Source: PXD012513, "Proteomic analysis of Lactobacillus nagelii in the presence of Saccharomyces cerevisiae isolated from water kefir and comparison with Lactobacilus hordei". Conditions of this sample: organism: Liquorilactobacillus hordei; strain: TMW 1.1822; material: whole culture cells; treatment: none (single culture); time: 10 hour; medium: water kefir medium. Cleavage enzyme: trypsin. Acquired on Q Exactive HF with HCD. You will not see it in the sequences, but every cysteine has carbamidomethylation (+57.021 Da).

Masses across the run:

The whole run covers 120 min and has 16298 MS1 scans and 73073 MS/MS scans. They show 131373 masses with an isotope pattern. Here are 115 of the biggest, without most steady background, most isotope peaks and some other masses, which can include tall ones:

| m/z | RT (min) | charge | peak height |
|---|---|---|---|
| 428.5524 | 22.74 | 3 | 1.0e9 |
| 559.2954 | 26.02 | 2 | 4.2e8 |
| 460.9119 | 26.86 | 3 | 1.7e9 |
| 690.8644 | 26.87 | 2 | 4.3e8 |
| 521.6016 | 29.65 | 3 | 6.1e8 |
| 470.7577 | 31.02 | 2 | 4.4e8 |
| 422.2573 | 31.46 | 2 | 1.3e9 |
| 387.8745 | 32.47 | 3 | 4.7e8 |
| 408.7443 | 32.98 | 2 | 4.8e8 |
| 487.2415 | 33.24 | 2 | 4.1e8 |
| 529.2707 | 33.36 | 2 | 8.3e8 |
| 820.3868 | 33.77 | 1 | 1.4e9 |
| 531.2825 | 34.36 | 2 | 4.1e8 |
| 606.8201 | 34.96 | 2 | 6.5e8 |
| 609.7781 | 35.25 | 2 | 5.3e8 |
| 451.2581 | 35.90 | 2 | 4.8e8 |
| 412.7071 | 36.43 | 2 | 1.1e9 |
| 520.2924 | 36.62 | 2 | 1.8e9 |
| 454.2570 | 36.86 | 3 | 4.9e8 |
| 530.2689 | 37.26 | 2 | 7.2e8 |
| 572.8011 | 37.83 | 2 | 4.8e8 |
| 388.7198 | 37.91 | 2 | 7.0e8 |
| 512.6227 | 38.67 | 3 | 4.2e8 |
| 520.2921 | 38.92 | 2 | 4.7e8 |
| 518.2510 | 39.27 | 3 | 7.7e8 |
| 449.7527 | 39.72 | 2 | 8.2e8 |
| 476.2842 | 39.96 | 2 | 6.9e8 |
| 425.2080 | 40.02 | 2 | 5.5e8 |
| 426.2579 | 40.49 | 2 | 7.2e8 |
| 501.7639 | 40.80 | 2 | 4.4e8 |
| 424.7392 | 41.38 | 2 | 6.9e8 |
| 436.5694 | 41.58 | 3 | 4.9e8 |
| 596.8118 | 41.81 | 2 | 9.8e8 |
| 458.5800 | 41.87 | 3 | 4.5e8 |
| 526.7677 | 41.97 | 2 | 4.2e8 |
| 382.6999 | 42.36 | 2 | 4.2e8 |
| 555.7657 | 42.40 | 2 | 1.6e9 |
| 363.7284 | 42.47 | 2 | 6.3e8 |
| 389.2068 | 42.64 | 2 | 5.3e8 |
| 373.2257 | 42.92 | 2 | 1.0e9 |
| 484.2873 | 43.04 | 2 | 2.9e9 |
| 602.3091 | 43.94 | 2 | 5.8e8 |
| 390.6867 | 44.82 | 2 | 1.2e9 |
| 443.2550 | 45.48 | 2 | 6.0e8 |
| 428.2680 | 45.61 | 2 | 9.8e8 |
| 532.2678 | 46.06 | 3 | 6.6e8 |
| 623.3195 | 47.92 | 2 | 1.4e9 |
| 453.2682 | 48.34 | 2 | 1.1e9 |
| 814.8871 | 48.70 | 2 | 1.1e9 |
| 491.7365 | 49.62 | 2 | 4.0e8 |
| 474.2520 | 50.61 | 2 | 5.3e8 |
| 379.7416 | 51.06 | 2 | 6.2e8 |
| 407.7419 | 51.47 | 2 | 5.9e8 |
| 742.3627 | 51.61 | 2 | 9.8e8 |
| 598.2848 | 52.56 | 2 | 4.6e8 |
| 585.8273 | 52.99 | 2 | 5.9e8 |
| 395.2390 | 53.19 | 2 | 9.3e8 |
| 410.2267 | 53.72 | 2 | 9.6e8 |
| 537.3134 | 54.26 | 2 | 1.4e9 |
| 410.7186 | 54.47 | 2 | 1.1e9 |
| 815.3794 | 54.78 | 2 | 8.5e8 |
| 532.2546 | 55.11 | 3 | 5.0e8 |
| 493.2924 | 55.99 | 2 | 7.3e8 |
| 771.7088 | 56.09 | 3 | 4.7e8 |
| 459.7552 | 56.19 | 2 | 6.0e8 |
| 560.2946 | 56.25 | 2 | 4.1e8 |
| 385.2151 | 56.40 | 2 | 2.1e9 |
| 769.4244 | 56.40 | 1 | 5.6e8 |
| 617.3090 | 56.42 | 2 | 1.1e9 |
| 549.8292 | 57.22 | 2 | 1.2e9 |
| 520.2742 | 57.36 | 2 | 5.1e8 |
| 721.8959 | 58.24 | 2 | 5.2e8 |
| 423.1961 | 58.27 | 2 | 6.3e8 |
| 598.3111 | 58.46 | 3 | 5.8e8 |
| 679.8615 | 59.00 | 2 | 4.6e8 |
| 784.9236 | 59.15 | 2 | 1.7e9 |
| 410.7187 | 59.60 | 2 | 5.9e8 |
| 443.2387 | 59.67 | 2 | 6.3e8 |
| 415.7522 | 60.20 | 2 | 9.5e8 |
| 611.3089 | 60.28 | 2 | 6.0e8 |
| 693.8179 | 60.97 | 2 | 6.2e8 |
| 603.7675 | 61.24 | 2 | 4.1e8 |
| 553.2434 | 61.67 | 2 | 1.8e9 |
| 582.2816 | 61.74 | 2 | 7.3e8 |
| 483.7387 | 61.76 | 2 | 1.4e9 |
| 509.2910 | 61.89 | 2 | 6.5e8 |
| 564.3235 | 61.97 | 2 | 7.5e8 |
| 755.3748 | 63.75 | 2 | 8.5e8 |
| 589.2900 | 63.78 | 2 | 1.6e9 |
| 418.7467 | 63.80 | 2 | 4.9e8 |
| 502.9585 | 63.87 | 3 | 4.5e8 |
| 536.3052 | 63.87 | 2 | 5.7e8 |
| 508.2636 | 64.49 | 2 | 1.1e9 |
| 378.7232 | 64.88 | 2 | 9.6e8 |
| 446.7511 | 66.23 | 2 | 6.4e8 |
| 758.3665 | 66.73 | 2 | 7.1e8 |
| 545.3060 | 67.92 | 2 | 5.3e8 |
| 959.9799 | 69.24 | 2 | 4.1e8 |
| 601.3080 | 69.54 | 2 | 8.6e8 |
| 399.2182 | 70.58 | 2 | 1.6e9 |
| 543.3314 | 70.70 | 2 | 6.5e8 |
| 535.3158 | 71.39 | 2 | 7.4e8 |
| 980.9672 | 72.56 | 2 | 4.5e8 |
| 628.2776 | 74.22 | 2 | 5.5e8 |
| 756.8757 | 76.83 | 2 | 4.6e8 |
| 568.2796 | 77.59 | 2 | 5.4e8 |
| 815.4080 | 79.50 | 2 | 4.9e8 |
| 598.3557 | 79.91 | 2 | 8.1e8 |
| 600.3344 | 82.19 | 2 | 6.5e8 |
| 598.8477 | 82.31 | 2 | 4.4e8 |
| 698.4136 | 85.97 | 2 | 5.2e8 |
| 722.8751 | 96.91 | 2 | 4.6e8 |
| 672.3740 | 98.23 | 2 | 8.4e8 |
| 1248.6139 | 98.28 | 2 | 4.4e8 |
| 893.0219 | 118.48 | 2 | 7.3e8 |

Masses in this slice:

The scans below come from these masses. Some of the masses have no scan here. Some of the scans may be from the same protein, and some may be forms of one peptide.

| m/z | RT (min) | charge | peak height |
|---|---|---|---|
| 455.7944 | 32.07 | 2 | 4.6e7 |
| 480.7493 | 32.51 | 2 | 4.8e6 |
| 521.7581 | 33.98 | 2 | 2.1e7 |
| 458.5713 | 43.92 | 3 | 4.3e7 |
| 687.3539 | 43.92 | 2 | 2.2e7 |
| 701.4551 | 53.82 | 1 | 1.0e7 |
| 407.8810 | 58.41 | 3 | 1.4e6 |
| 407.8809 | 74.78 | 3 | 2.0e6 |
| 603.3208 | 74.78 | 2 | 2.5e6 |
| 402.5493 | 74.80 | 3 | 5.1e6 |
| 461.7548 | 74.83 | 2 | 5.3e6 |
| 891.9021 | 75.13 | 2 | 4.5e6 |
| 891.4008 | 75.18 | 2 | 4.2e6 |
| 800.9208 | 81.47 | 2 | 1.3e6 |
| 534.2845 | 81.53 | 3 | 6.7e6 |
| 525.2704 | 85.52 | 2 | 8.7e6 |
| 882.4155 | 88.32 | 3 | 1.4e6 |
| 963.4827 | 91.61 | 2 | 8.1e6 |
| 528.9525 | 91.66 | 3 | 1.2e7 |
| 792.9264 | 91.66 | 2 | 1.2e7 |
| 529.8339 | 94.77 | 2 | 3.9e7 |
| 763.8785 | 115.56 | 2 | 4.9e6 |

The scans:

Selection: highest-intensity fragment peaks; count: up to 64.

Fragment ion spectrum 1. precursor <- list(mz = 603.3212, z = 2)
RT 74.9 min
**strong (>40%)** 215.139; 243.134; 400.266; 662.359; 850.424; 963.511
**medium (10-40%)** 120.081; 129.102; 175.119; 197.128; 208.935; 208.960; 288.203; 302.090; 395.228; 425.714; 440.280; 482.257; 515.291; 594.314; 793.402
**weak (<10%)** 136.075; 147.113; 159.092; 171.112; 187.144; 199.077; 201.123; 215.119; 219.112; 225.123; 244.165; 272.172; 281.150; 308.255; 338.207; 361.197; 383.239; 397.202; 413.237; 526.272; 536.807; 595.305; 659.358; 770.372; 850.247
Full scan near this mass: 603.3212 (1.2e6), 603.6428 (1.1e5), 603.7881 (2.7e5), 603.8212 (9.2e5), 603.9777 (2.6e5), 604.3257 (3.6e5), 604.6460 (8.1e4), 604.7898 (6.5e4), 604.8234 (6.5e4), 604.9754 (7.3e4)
Peak identities: 175.12 = y1 +R; 400.27 = y3 +PK; 515.29 = y4 +D; 662.36 = y5 +F; 793.40 = y6 +M; 397.20 = y6^2; 850.42 = y7 +G; 425.71 = y7^2; 963.51 = y8 +I; 482.26 = y8^2; 243.13 = b2 +EL; 413.24 = b4 +IG; 383.24 = y3-NH3; 225.12 = b2-H2O; 338.21 = b3-H2O; 395.23 = b4-H2O; 526.27 = b5-H2O; 215.14 = a2; 594.31 = prec-H2O^2; 171.11 = int IG; 120.08 = imm. F
Peptide: ELIGMFDPKR - firm, 99%

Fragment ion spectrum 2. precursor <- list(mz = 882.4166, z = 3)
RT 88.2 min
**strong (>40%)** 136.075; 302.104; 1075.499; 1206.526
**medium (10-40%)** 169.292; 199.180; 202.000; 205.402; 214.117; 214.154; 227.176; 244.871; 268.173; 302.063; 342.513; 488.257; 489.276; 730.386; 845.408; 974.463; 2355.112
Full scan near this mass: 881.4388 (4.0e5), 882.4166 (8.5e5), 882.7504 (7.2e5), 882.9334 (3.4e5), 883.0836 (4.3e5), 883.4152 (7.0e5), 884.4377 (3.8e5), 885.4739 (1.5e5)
Peak identities: 488.26 = y4; 730.39 = y6 +EL; 845.41 = y7 +D; 974.46 = y8 +E; 1075.50 = y9 +T; 1206.53 = y10 +M; 214.15 = a2; 199.18 = int LL-CO; 227.18 = int LL; 136.08 = imm. Y
Peptide: QLLDKDLAYESYMTEDELNAQR - good, 90%

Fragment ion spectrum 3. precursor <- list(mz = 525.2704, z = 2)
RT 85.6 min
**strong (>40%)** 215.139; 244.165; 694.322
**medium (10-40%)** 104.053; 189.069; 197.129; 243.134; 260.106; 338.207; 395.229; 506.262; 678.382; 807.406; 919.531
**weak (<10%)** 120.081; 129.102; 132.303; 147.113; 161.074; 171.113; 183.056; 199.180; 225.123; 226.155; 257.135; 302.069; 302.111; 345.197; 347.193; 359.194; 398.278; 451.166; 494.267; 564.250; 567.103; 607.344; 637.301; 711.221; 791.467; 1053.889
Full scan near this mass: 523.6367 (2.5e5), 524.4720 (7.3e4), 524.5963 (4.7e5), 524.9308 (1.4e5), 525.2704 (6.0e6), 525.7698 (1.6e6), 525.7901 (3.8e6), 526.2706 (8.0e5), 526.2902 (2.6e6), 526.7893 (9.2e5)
Compared with scan 1, the neutral mass is about 156.10 Da lighter. Recurring here: scan 1's b2. Shifted by that mass: scan 1's y3 to 244.17 (y2 here), y4 to 359.19 (y3 here), y5 to 506.26 (y4 here), y6 to 637.30 (y5 here), y7 to 694.32 (y6 here).
Peak identities: 147.11 = y1 +K; 244.17 = y2 +P; 359.19 = y3 +D; 506.26 = y4 +F; 637.30 = y5 +M; 694.32 = y6 +G; 807.41 = y7 +I; 243.13 = b2 +EL; 129.10 = y1-H2O; 226.16 = y2-H2O; 225.12 = b2-H2O; 338.21 = b3-H2O; 395.23 = b4-H2O; 215.14 = a2; 161.07 = int GM-CO; 171.11 = int IG; 189.07 = int GM; 451.17 = int GMFD; 104.05 = imm. M; 120.08 = imm. F
Peptide: ELIGMFDPK - firm, 99%

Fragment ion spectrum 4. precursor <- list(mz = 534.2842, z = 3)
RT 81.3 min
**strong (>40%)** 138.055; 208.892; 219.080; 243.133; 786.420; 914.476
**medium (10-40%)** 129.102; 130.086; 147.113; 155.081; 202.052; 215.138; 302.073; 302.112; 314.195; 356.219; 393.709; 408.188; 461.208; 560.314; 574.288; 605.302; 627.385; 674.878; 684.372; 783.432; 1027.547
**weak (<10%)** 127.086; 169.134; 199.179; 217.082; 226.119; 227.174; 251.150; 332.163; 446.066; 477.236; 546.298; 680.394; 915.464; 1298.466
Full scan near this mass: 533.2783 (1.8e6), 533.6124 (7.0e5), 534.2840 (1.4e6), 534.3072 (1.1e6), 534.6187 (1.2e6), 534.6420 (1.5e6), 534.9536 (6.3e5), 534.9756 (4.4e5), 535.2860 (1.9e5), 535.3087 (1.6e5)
Peak identities: 147.11 = y1 +K; 560.31 = y4 +HLY; 786.42 = y6 +PE; 393.71 = y6^2; 914.48 = y8 +GA; 1027.55 = y9 +L; 219.08 = b2 +AM[+15.9949]; 332.16 = b3 +L; 461.21 = b4 +E; 574.29 = b5 +L; 129.10 = y1-H2O; 130.09 = y1-NH3; 155.08 = b2-CH4SO; 680.39 = b7-CH4SO; 546.30 = a5; 226.12 = int GAP; 356.22 = int LEL
Peptide: AM[+15.9949]LELLGAPEHLYK - firm, 99%

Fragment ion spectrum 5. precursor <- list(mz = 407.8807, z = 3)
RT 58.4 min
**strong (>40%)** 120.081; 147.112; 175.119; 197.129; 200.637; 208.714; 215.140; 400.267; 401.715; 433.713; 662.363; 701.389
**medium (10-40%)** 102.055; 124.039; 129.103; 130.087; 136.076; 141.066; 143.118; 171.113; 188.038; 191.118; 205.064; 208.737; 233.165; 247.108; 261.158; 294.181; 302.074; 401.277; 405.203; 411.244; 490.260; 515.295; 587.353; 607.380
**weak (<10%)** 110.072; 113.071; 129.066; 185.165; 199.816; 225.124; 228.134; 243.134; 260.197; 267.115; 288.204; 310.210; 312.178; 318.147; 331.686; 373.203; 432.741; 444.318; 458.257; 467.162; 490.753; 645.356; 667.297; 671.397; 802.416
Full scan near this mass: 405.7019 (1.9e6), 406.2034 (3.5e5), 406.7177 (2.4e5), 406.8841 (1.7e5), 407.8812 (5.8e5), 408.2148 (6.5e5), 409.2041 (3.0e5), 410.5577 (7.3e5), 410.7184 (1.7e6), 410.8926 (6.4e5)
Against scan 1, the neutral mass is about 15.99 Da heavier. Shared peaks include that scan's b2, y1, y3, y4 and y5. Moved by the same mass, divided by the ion's charge: scan 1's y6^2 to 405.20, y7^2 to 433.71, y8^2 to 490.26.
Peak identities: 175.12 = y1 +R; 400.27 = y3 +PK; 200.64 = y3^2; 515.30 = y4 +D; 662.36 = y5 +F; 331.69 = y5^2; 405.20 = y6^2 +M[+15.9949]; 433.71 = y7^2 +G; 490.26 = y8^2 +I; 243.13 = b2 +EL; 373.20 = y6-CH4SO^2; 802.42 = y7-CH4SO; 401.72 = y7-CH4SO^2; 458.26 = y8-CH4SO^2; 225.12 = b2-H2O; 102.06 = a1; 215.14 = a2; 318.15 = int IGM[+15.9949]; 467.16 = int GM[+15.9949]FD; 120.08 = imm. F
Peptide: ELIGM[+15.9949]FDPKR - firm, 99%

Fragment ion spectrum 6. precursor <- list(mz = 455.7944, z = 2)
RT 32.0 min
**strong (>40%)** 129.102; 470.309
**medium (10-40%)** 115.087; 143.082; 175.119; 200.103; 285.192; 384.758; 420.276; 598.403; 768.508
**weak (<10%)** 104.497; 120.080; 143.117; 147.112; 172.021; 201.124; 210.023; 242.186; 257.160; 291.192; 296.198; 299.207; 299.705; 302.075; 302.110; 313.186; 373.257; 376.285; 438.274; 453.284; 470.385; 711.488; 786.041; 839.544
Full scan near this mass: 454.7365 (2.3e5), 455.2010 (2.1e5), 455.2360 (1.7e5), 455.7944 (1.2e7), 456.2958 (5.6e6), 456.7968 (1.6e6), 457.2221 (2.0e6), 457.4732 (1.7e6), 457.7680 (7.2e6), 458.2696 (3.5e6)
Peak identities: 175.12 = y1 +R; 373.26 = y3 +VV; 470.31 = y4 +P; 598.40 = y5 +K; 299.71 = y5^2; 711.49 = y6 +L; 768.51 = y7 +G; 384.76 = y7^2; 839.54 = y8 +A; 420.28 = y8^2; 143.08 = b2 +AA; 200.10 = b3 +G; 313.19 = b4 +L; 257.16 = y2-NH3; 453.28 = y4-NH3; 291.19 = y5-NH3^2; 115.09 = a2; 285.19 = a4; 242.19 = int LK; 296.20 = int PVV; 299.21 = int GLK
Peptide: AAGLKPVVR - firm, 99%

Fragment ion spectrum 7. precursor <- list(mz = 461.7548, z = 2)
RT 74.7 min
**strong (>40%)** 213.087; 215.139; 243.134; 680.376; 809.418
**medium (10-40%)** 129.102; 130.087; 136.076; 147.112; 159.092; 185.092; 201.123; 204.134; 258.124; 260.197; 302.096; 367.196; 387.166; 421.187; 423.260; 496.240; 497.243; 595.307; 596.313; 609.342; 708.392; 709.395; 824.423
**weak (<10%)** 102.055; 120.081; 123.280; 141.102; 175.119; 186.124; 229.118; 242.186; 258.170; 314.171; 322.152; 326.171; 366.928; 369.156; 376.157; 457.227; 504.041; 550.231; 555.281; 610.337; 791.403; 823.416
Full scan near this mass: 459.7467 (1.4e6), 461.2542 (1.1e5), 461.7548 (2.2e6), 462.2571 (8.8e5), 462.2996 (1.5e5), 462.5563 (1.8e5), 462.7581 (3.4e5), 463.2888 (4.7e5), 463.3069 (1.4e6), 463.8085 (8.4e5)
Peak identities: 147.11 = y1 +K; 260.20 = y2 +L; 423.26 = y3 +Y; 609.34 = y4 +W; 680.38 = y5 +A; 809.42 = y6 +E; 243.13 = b2 +IE; 314.17 = b3 +A; 129.10 = y1-H2O; 130.09 = y1-NH3; 242.19 = y2-H2O; 791.40 = y6-H2O; 215.14 = a2; 258.12 = int AW; 369.16 = int EAW-H2O; 387.17 = int EAW; 421.19 = int AWY; 550.23 = int EAWY; 102.06 = imm. E; 136.08 = imm. Y; 159.09 = imm. W
Peptide: IEAWYLK - firm, 99%

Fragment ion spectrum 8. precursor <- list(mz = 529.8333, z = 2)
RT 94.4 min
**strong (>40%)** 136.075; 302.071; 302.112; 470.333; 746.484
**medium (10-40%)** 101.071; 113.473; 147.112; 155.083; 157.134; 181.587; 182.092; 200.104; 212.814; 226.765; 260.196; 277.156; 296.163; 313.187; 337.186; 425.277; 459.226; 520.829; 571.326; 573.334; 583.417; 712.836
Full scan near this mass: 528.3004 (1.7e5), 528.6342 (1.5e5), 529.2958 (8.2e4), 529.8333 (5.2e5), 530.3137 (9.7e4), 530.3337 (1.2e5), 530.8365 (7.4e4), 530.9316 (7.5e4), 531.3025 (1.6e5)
Peak identities: 147.11 = y1 +K; 260.20 = y2 +I; 470.33 = y4 +PL; 583.42 = y5 +L; 746.48 = y6 +Y; 200.10 = b2 +QA; 313.19 = b3 +I; 182.09 = b2-H2O; 296.16 = b3-NH3; 459.23 = b4-NH3; 571.33 = b5-H2O; 101.07 = a1; 520.83 = prec-H2O^2; 277.16 = int IY; 136.08 = imm. Y
Peptide: QAIYLPLIK - firm, 99%

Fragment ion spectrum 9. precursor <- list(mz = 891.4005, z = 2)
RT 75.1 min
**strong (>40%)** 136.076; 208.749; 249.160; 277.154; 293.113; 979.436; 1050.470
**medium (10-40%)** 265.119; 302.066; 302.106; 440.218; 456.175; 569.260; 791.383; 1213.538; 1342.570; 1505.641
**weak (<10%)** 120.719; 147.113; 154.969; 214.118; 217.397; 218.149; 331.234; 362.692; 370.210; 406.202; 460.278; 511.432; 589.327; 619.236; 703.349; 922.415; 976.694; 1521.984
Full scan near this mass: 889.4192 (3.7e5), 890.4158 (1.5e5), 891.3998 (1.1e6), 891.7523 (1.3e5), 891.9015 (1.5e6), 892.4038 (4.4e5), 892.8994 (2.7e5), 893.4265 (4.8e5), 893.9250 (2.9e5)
Peak identities: 147.11 = y1 +K; 218.15 = y2 +A; 331.23 = y3 +I; 460.28 = y4 +E; 589.33 = y5 +E; 791.38 = y7 +SD; 922.42 = y8 +M; 979.44 = y9 +G; 1050.47 = y10 +A; 1213.54 = y11 +Y; 1342.57 = y12 +E; 1505.64 = y13 +Y; 277.15 = b2 +YI; 440.22 = b3 +Y; 569.26 = b4 +E; 249.16 = a2; 265.12 = int YE-CO; 293.11 = int YE; 456.18 = int YEY; 136.08 = imm. Y
Peptide: YIYEYAGMSDEEIAK - firm, 99%

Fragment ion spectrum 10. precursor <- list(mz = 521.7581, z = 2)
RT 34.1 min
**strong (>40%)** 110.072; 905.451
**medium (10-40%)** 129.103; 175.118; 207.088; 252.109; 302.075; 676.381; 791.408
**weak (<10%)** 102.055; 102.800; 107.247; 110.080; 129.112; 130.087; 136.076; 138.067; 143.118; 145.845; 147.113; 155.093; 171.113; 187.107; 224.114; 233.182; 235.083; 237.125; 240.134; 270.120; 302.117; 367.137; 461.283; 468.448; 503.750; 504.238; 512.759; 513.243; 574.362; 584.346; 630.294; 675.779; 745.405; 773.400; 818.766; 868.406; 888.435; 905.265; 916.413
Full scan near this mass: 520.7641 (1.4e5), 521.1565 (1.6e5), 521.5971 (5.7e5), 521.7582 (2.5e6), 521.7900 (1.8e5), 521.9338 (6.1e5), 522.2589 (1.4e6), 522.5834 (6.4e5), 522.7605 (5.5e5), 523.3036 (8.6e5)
Peak identities: 175.12 = y1 +R; 676.38 = y6; 791.41 = y7 +N[+0.9840]; 905.45 = y8 +N; 252.11 = b2 +HN; 367.14 = b3 +N[+0.9840]; 868.41 = b8; 773.40 = y7-H2O; 235.08 = b2-NH3; 224.11 = a2; 513.24 = prec-NH3^2; 110.07 = imm. H; 129.11 = imm. R
Peptide: HNN[+0.9840]GTMVIR - firm, 98%

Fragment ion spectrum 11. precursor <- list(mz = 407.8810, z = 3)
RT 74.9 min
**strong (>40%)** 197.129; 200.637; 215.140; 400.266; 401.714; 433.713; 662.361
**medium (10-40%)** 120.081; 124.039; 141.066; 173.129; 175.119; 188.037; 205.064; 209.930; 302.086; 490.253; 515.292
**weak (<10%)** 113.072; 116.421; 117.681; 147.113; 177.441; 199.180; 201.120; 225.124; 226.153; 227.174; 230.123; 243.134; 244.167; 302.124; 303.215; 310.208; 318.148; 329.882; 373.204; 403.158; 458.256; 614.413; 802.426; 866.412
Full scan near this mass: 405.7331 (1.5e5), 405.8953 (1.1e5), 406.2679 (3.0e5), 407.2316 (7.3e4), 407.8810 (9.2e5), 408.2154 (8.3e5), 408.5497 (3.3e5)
Same precursor as scan 5, but 16 min later. Shared peaks include scan 5's b2, y1, y3, y3^2, y4, y5, y7^2 and y8^2.
Peak identities: 175.12 = y1 +R; 303.22 = y2 +K; 400.27 = y3 +P; 200.64 = y3^2; 515.29 = y4 +D; 662.36 = y5 +F; 866.41 = y7 +GM[+15.9949]; 433.71 = y7^2; 490.25 = y8^2 +I; 243.13 = b2 +EL; 401.71 = y7-CH4SO^2; 458.26 = y8-CH4SO^2; 225.12 = b2-H2O; 215.14 = a2; 199.18 = int LI-CO; 205.06 = int GM[+15.9949]; 226.15 = int PK; 227.17 = int LI; 318.15 = int IGM[+15.9949]; 120.08 = imm. F
Peptide: ELIGM[+15.9949]FDPKR - firm, 99%

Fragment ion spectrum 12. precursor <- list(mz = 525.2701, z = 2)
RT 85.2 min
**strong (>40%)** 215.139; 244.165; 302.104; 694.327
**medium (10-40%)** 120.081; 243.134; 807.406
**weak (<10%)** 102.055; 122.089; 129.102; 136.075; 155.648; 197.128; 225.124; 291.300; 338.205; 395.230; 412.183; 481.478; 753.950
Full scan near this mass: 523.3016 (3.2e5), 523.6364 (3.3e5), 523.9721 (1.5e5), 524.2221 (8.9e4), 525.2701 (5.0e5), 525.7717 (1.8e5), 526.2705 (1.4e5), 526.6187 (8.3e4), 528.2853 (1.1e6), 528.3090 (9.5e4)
The same precursor as scan 3 and at about the same time. Recurring here: that scan's b2, y2, y6 and y7.
Peak identities: 244.17 = y2 +PK; 694.33 = y6; 807.41 = y7 +I; 243.13 = b2 +EL; 129.10 = y1-H2O; 225.12 = b2-H2O; 338.21 = b3-H2O; 395.23 = b4-H2O; 102.06 = a1; 215.14 = a2; 120.08 = imm. F
Peptide: ELIGMFDPK - good, 90%

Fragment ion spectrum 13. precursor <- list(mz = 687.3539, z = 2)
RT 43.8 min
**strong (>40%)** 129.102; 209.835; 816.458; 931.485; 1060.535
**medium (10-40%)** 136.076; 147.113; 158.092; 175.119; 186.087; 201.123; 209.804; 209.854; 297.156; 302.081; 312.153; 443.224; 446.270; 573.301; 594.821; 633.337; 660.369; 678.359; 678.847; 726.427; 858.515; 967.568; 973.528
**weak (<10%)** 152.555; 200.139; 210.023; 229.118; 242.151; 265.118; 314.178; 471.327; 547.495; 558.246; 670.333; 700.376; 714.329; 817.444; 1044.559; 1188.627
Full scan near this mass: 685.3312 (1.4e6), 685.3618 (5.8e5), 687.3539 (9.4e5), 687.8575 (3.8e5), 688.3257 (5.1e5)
Peak identities: 175.12 = y1 +R; 446.27 = y4 +SAL; 660.37 = y6 +VD; 816.46 = y8 +GV; 931.49 = y9 +D; 1060.54 = y10 +E; 1188.63 = y11 +K; 594.82 = y11^2; 186.09 = b2 +NA; 314.18 = b3 +K; 443.22 = b4 +E; 558.25 = b5 +D; 714.33 = b7 +GV; 297.16 = b3-NH3; 158.09 = a2; 678.36 = prec-H2O^2; 678.85 = prec-NH3^2; 200.14 = int AK
Peptide: NAKEDGVVDSALR - firm, 99%

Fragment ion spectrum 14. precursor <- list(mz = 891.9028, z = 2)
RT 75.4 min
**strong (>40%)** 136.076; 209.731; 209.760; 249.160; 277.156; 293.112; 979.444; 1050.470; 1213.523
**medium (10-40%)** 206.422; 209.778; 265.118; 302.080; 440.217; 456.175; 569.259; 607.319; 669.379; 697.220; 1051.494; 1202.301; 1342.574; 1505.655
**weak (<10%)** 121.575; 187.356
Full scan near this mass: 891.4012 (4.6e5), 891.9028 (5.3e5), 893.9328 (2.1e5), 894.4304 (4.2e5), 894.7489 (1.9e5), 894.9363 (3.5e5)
Peak identities: 979.44 = y9; 1050.47 = y10 +A; 1213.52 = y11 +Y; 1342.57 = y12 +E; 1505.66 = y13 +Y; 277.16 = b2 +YI; 440.22 = b3 +Y; 569.26 = b4 +E; 249.16 = a2; 265.12 = int YE-CO; 293.11 = int YE; 456.18 = int YEY; 136.08 = imm. Y
Peptide: YIYEYAGMSDEEIAK selected as M+1 - good, 90%

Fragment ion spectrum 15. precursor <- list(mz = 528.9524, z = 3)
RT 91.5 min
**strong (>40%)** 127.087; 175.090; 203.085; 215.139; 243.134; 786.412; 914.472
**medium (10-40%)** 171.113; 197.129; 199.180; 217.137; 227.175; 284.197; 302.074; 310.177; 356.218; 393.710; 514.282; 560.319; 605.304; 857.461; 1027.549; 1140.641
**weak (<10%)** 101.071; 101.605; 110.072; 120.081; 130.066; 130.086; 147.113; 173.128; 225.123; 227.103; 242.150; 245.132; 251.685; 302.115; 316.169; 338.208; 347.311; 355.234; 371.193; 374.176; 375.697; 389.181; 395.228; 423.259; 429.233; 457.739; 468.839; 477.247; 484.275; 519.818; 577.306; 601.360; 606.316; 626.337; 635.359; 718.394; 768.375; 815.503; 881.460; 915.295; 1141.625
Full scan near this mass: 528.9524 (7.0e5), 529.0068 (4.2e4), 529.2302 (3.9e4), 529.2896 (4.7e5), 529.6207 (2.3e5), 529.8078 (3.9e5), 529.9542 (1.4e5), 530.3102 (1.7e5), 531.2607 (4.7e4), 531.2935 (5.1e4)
Compared with scan 4, this peptide measures about 16.00 Da lighter. Shared peaks include that scan's y1, y4, y6, y6^2, y8 and y9. Moved by the same mass: scan 4's b2 to 203.09, b3 to 316.17.
Peak identities: 147.11 = y1 +K; 310.18 = y2 +Y; 423.26 = y3 +L; 560.32 = y4 +H; 786.41 = y6 +PE; 393.71 = y6^2; 857.46 = y7 +A; 429.23 = y7^2; 914.47 = y8 +G; 457.74 = y8^2; 1027.55 = y9 +L; 514.28 = y9^2; 1140.64 = y10 +L; 203.09 = b2 +AM; 316.17 = b3 +L; 130.09 = y1-NH3; 626.34 = y11-H2O^2; 175.09 = a2; 171.11 = int LG; 199.18 = int LL-CO; 215.14 = int LE-CO; 217.14 = int ML-CO; 225.12 = int LE-H2O; 227.10 = int PE; 227.18 = int LL; 242.15 = int LGA; 243.13 = int LE; 245.13 = int ML; 284.20 = int LLG; 338.21 = int LEL-H2O; 355.23 = int LLGA; 356.22 = int LEL; 374.18 = int MLE; 477.25 = int PEHL; 110.07 = imm. H
Peptide: AMLELLGAPEHLYK - firm, 99%

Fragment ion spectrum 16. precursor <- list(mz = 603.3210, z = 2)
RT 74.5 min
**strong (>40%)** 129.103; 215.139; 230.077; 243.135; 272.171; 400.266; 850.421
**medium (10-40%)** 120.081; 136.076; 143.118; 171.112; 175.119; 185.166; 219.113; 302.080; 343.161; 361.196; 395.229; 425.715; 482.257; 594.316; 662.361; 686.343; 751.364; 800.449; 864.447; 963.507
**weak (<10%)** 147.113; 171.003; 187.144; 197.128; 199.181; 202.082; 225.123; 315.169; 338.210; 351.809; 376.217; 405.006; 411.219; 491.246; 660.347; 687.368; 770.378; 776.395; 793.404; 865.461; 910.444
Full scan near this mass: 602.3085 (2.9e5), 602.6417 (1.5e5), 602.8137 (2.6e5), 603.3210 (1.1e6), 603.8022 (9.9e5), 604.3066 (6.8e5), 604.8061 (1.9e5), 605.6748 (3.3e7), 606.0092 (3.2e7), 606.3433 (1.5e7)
Same precursor as scan 1 and at about the same time. The peaks in common include scan 1's y1, y3, y5, y6, y7, y7^2, y8 and y8^2.
Peak identities: 175.12 = y1 +R; 400.27 = y3 +PK; 662.36 = y5 +FD; 793.40 = y6 +M; 850.42 = y7 +G; 425.72 = y7^2; 963.51 = y8 +I; 482.26 = y8^2; 243.14 = b2 +EL; 225.12 = b2-H2O; 338.21 = b3-H2O; 395.23 = b4-H2O; 215.14 = a2; 594.32 = prec-H2O^2; 143.12 = int IG-CO; 171.11 = int IG; 120.08 = imm. F
Peptide: ELIGMFDPKR - firm, 99%

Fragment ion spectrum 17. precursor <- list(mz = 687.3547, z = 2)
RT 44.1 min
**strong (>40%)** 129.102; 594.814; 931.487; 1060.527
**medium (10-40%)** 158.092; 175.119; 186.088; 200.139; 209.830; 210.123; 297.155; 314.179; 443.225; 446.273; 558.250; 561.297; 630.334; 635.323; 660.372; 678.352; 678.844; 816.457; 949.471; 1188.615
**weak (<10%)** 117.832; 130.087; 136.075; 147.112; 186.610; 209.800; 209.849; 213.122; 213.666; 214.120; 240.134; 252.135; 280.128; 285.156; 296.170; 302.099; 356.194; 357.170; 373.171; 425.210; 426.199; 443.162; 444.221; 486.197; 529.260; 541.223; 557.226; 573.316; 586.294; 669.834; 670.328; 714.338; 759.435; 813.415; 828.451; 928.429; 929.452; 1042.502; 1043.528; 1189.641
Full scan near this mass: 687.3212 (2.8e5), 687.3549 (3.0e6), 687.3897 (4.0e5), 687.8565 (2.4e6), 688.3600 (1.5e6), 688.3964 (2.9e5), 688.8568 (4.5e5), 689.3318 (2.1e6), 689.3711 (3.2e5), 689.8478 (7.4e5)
Same precursor as scan 13 and at about the same time. The peaks in common include scan 13's y1, y4, y6, y8, y9, y10, y11 and y11^2.
Peak identities: 175.12 = y1 +R; 446.27 = y4 +SAL; 561.30 = y5 +D; 660.37 = y6 +V; 759.44 = y7 +V; 816.46 = y8 +G; 931.49 = y9 +D; 1060.53 = y10 +E; 1188.62 = y11 +K; 594.81 = y11^2; 630.33 = y12^2 +A; 186.09 = b2 +NA; 314.18 = b3 +K; 443.23 = b4 +E; 558.25 = b5 +D; 714.34 = b7 +GV; 813.42 = b8 +V; 928.43 = b9 +D; 1042.50 = y10-H2O; 586.29 = y11-NH3^2; 296.17 = b3-H2O; 297.16 = b3-NH3; 425.21 = b4-H2O; 426.20 = b4-NH3; 541.22 = b5-NH3; 158.09 = a2; 678.35 = prec-H2O^2; 678.84 = prec-NH3^2; 200.14 = int AK; 302.10 = int EDG; 373.17 = int KED
Peptide: NAKEDGVVDSALR - firm, 99%

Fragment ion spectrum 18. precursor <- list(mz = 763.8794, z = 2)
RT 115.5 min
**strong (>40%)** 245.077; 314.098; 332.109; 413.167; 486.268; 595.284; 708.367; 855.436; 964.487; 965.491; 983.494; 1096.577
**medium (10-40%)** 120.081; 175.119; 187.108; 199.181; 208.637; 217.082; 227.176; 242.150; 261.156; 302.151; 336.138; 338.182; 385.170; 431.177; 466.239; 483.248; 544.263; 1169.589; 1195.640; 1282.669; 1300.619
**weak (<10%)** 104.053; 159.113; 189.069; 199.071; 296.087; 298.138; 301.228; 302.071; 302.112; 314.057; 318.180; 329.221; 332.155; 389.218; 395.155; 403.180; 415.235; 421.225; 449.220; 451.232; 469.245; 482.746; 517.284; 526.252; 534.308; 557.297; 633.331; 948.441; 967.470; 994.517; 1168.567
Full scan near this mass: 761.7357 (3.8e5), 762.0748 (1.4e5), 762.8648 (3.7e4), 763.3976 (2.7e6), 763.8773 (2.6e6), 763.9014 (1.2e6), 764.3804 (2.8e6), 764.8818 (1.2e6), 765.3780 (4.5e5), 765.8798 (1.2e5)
Peak identities: 175.12 = y1 +R; 338.18 = y2 +Y; 466.24 = y3 +Q; 595.28 = y4 +E; 708.37 = y5 +I; 855.44 = y6 +F; 983.49 = y7 +Q; 1096.58 = y8 +L; 1195.64 = y9 +V; 1282.67 = y10 +S; 245.08 = b2 +DE; 332.11 = b3 +S; 431.18 = b4 +V; 544.26 = b5 +L; 965.49 = y7-H2O; 483.25 = y7-H2O^2; 633.33 = y10-NH3^2; 314.10 = b3-H2O; 413.17 = b4-H2O; 526.25 = b5-H2O; 217.08 = a2; 403.18 = a4; 159.11 = int SV-CO; 187.11 = int SV; 242.15 = int LQ; 389.22 = int LQF; 120.08 = imm. F
Peptide: DESVLQFIEQYR - firm, 99%

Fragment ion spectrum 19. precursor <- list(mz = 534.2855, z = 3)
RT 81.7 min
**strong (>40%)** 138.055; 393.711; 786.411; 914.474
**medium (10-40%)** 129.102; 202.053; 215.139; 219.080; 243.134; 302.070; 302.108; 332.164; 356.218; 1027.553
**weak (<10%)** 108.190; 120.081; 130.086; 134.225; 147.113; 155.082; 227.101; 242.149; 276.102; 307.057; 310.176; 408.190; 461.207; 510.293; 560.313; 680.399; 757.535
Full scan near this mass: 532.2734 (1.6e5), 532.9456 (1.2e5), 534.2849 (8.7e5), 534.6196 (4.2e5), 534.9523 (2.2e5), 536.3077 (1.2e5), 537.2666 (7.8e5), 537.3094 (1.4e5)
Same precursor as scan 4 and at about the same time. Shared peaks include scan 4's b3, b4, y1, y4, y6, y6^2, y8 and y9.
Peak identities: 147.11 = y1 +K; 310.18 = y2 +Y; 560.31 = y4 +HL; 786.41 = y6 +PE; 393.71 = y6^2; 914.47 = y8 +GA; 1027.55 = y9 +L; 219.08 = b2 +AM[+15.9949]; 332.16 = b3 +L; 461.21 = b4 +E; 129.10 = y1-H2O; 130.09 = y1-NH3; 155.08 = b2-CH4SO; 510.29 = b5-CH4SO; 680.40 = b7-CH4SO; 215.14 = int LE-CO; 227.10 = int PE; 242.15 = int LGA; 243.13 = int LE; 356.22 = int LEL
Peptide: AM[+15.9949]LELLGAPEHLYK - firm, 99%

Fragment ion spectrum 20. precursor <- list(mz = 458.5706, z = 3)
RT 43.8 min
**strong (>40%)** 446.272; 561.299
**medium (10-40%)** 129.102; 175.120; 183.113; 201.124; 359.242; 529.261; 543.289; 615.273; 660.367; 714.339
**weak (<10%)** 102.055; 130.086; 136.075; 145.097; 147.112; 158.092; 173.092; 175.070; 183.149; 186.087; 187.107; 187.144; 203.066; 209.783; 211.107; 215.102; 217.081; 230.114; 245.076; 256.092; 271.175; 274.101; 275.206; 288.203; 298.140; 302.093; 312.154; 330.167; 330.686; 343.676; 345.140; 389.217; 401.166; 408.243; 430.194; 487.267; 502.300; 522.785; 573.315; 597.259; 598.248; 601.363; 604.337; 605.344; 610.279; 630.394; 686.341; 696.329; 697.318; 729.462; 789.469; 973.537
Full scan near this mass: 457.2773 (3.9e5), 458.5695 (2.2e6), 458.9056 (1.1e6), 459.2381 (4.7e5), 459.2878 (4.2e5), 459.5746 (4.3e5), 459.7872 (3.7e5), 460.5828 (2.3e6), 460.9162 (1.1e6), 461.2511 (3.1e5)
Same neutral mass as scan 13, in a different charge state and at about the same time. The peaks in common include scan 13's b2, b7, y1, y4 and y6.
Peak identities: 175.12 = y1 +R; 288.20 = y2 +L; 359.24 = y3 +A; 446.27 = y4 +S; 561.30 = y5 +D; 660.37 = y6 +V; 330.69 = y6^2; 186.09 = b2 +NA; 615.27 = b6; 714.34 = b7 +V; 271.18 = y2-NH3; 543.29 = y5-H2O; 597.26 = b6-H2O; 598.25 = b6-NH3; 696.33 = b7-H2O; 697.32 = b7-NH3; 158.09 = a2; 686.34 = a7; 175.07 = int DS-CO; 187.11 = int VD-CO; 203.07 = int DS; 215.10 = int VD; 217.08 = int ED-CO; 245.08 = int ED; 256.09 = int DSA-H2O; 274.10 = int DSA; 401.17 = int EDGV; 430.19 = int KEDG; 102.06 = imm. E
Peptide: NAKEDGVVDSALR - firm, 99%

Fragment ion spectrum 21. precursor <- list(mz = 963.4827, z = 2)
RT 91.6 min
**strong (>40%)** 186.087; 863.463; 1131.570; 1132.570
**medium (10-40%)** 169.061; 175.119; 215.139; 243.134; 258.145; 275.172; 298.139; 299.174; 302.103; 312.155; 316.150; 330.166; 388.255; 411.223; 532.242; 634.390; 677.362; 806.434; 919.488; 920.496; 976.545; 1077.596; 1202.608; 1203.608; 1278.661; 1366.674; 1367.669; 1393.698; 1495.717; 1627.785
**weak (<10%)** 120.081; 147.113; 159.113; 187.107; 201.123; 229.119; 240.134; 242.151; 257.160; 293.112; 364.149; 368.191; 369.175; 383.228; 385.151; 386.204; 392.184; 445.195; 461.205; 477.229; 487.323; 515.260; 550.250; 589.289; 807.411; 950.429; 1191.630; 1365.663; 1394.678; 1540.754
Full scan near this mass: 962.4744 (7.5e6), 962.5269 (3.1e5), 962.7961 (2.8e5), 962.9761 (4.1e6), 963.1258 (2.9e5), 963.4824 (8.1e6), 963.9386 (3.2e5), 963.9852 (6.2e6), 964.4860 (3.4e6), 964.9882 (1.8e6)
Peak identities: 147.11 = y1 +K; 275.17 = y2 +Q; 388.26 = y3 +I; 487.32 = y4 +V; 634.39 = y5 +F; 806.43 = y7 +GD; 863.46 = y8 +G; 976.55 = y9 +I; 1077.60 = y10 +T; 1191.63 = y11 +N; 1278.66 = y12 +S; 1393.70 = y13 +D; 1540.75 = y14 +F; 1627.79 = y15 +S; 186.09 = b2 +GQ; 299.17 = b3 +I; 386.20 = b4 +S; 950.43 = b9; 257.16 = y2-H2O; 258.15 = y2-NH3; 169.06 = b2-NH3; 368.19 = b4-H2O; 369.18 = b4-NH3; 515.26 = b5-H2O; 120.08 = imm. F
Peptide: GQISFDSNTIGGDFVIQK - firm, 99%
Likely interfering peptide: LESVEYAPDLEPYIER, charge 2, m/z 961.97; its peaks: 175.12 = y1; 243.13 = b2; 330.17 = b3; 677.36 = y5; 919.49 = y7; 1131.57 = y9; 1202.61 = y10; 1365.66 = y11

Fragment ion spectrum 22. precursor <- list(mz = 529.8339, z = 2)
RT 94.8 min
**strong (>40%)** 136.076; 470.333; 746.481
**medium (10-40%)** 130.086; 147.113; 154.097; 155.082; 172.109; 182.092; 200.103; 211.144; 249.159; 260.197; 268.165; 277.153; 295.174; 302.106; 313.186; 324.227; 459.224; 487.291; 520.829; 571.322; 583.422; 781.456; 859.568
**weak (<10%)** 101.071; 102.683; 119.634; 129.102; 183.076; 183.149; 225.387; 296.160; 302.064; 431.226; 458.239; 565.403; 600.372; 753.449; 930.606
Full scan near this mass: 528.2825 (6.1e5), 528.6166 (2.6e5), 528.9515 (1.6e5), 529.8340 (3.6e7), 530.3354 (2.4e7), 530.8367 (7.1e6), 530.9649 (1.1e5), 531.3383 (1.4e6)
The same precursor as scan 8 and at about the same time. The peaks in common include scan 8's b2, b3, y1, y2, y4, y5 and y6.
Peak identities: 147.11 = y1 +K; 260.20 = y2 +I; 470.33 = y4 +PL; 583.42 = y5 +L; 746.48 = y6 +Y; 859.57 = y7 +I; 930.61 = y8 +A; 200.10 = b2 +QA; 313.19 = b3 +I; 129.10 = y1-H2O; 130.09 = y1-NH3; 182.09 = b2-H2O; 183.08 = b2-NH3; 295.17 = b3-H2O; 296.16 = b3-NH3; 458.24 = b4-H2O; 459.22 = b4-NH3; 571.32 = b5-H2O; 781.46 = b7-H2O; 101.07 = a1; 172.11 = a2; 520.83 = prec-H2O^2; 183.15 = int LP-CO; 211.14 = int LP; 249.16 = int IY-CO; 277.15 = int IY; 324.23 = int LPL; 487.29 = int IYLP; 136.08 = imm. Y
Peptide: QAIYLPLIK - firm, 99%

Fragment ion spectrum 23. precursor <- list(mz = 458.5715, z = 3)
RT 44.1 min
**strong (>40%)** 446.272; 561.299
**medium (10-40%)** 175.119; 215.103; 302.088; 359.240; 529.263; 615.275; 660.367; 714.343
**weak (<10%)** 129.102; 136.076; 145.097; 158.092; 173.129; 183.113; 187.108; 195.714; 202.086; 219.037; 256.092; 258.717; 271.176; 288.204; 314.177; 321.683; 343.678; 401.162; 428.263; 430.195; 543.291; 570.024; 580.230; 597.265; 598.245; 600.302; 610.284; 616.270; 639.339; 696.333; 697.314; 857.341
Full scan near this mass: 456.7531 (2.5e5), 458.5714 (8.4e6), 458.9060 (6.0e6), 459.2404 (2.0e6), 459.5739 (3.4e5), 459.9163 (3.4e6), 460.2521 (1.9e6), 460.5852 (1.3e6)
Same neutral mass as scan 13, in a different charge state and at about the same time. Shared peaks include scan 13's b7, y1, y4 and y6.
Peak identities: 175.12 = y1 +R; 288.20 = y2 +L; 359.24 = y3 +A; 446.27 = y4 +S; 561.30 = y5 +D; 660.37 = y6 +V; 615.28 = b6; 714.34 = b7 +V; 600.30 = b12^2; 271.18 = y2-NH3; 428.26 = y4-H2O; 543.29 = y5-H2O; 321.68 = y6-H2O^2; 597.27 = b6-H2O; 598.25 = b6-NH3; 696.33 = b7-H2O; 697.31 = b7-NH3; 158.09 = a2; 187.11 = int VD-CO; 215.10 = int VD; 430.20 = int KEDG
Peptide: NAKEDGVVDSALR - firm, 99%

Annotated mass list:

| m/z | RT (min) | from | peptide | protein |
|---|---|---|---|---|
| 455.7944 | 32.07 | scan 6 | AAGLKPVVR | gltX |
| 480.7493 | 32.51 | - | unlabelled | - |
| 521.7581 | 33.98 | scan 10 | HNN[+0.9840]GTMVIR | gltX |
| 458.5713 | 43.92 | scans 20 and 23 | NAKEDGVVDSALR | gltX |
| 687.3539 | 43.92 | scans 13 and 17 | NAKEDGVVDSALR | gltX |
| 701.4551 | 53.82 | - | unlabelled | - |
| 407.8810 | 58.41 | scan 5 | ELIGM[+15.9949]FDPKR | gltX |
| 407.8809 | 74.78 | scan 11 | ELIGM[+15.9949]FDPKR | gltX |
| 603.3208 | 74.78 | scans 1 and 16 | ELIGMFDPKR | gltX |
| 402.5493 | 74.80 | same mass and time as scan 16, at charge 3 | ELIGMFDPKR | gltX |
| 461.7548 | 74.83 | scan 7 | IEAWYLK | nadE |
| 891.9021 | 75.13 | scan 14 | YIYEYAGMSDEEIAK selected as M+1 | gltX |
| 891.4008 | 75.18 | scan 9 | YIYEYAGMSDEEIAK | gltX |
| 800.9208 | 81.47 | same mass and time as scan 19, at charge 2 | AM[+15.9949]LELLGAPEHLYK | nadE |
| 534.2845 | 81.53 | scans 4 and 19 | AM[+15.9949]LELLGAPEHLYK | nadE |
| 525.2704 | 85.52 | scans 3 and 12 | ELIGMFDPK | gltX |
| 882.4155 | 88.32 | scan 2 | QLLDKDLAYESYMTEDELNAQR | gltX |
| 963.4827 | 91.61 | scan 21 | GQISFDSNTIGGDFVIQK | gltX |
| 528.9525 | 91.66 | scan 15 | AMLELLGAPEHLYK | nadE |
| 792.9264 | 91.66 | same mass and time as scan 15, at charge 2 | AMLELLGAPEHLYK | nadE |
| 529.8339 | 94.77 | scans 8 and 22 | QAIYLPLIK | gltX |
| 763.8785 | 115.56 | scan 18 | DESVLQFIEQYR | gltX |

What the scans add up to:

- Scans 1, 2, 3, 5, 6, 8, 9, 10, 11, 12, 13, 14, 16, 17, 18, 20, 21, 22 and 23: 10 peptides of Glutamate--tRNA ligase (gltX, A0A3S6QSF0, Liquorilactobacillus hordei). These scans cover residues 35-43, 90-120, 132-146, 153-161, 178-195, 264-275, 306-315 and 338-350 of its 494 residues.
- Scans 4, 7, 15 and 19: 2 peptides of NH(3)-dependent NAD(+) synthetase (nadE, A0A3Q8CX52, Liquorilactobacillus hordei). These scans cover residues 195-208 and 252-258 of its 275 residues.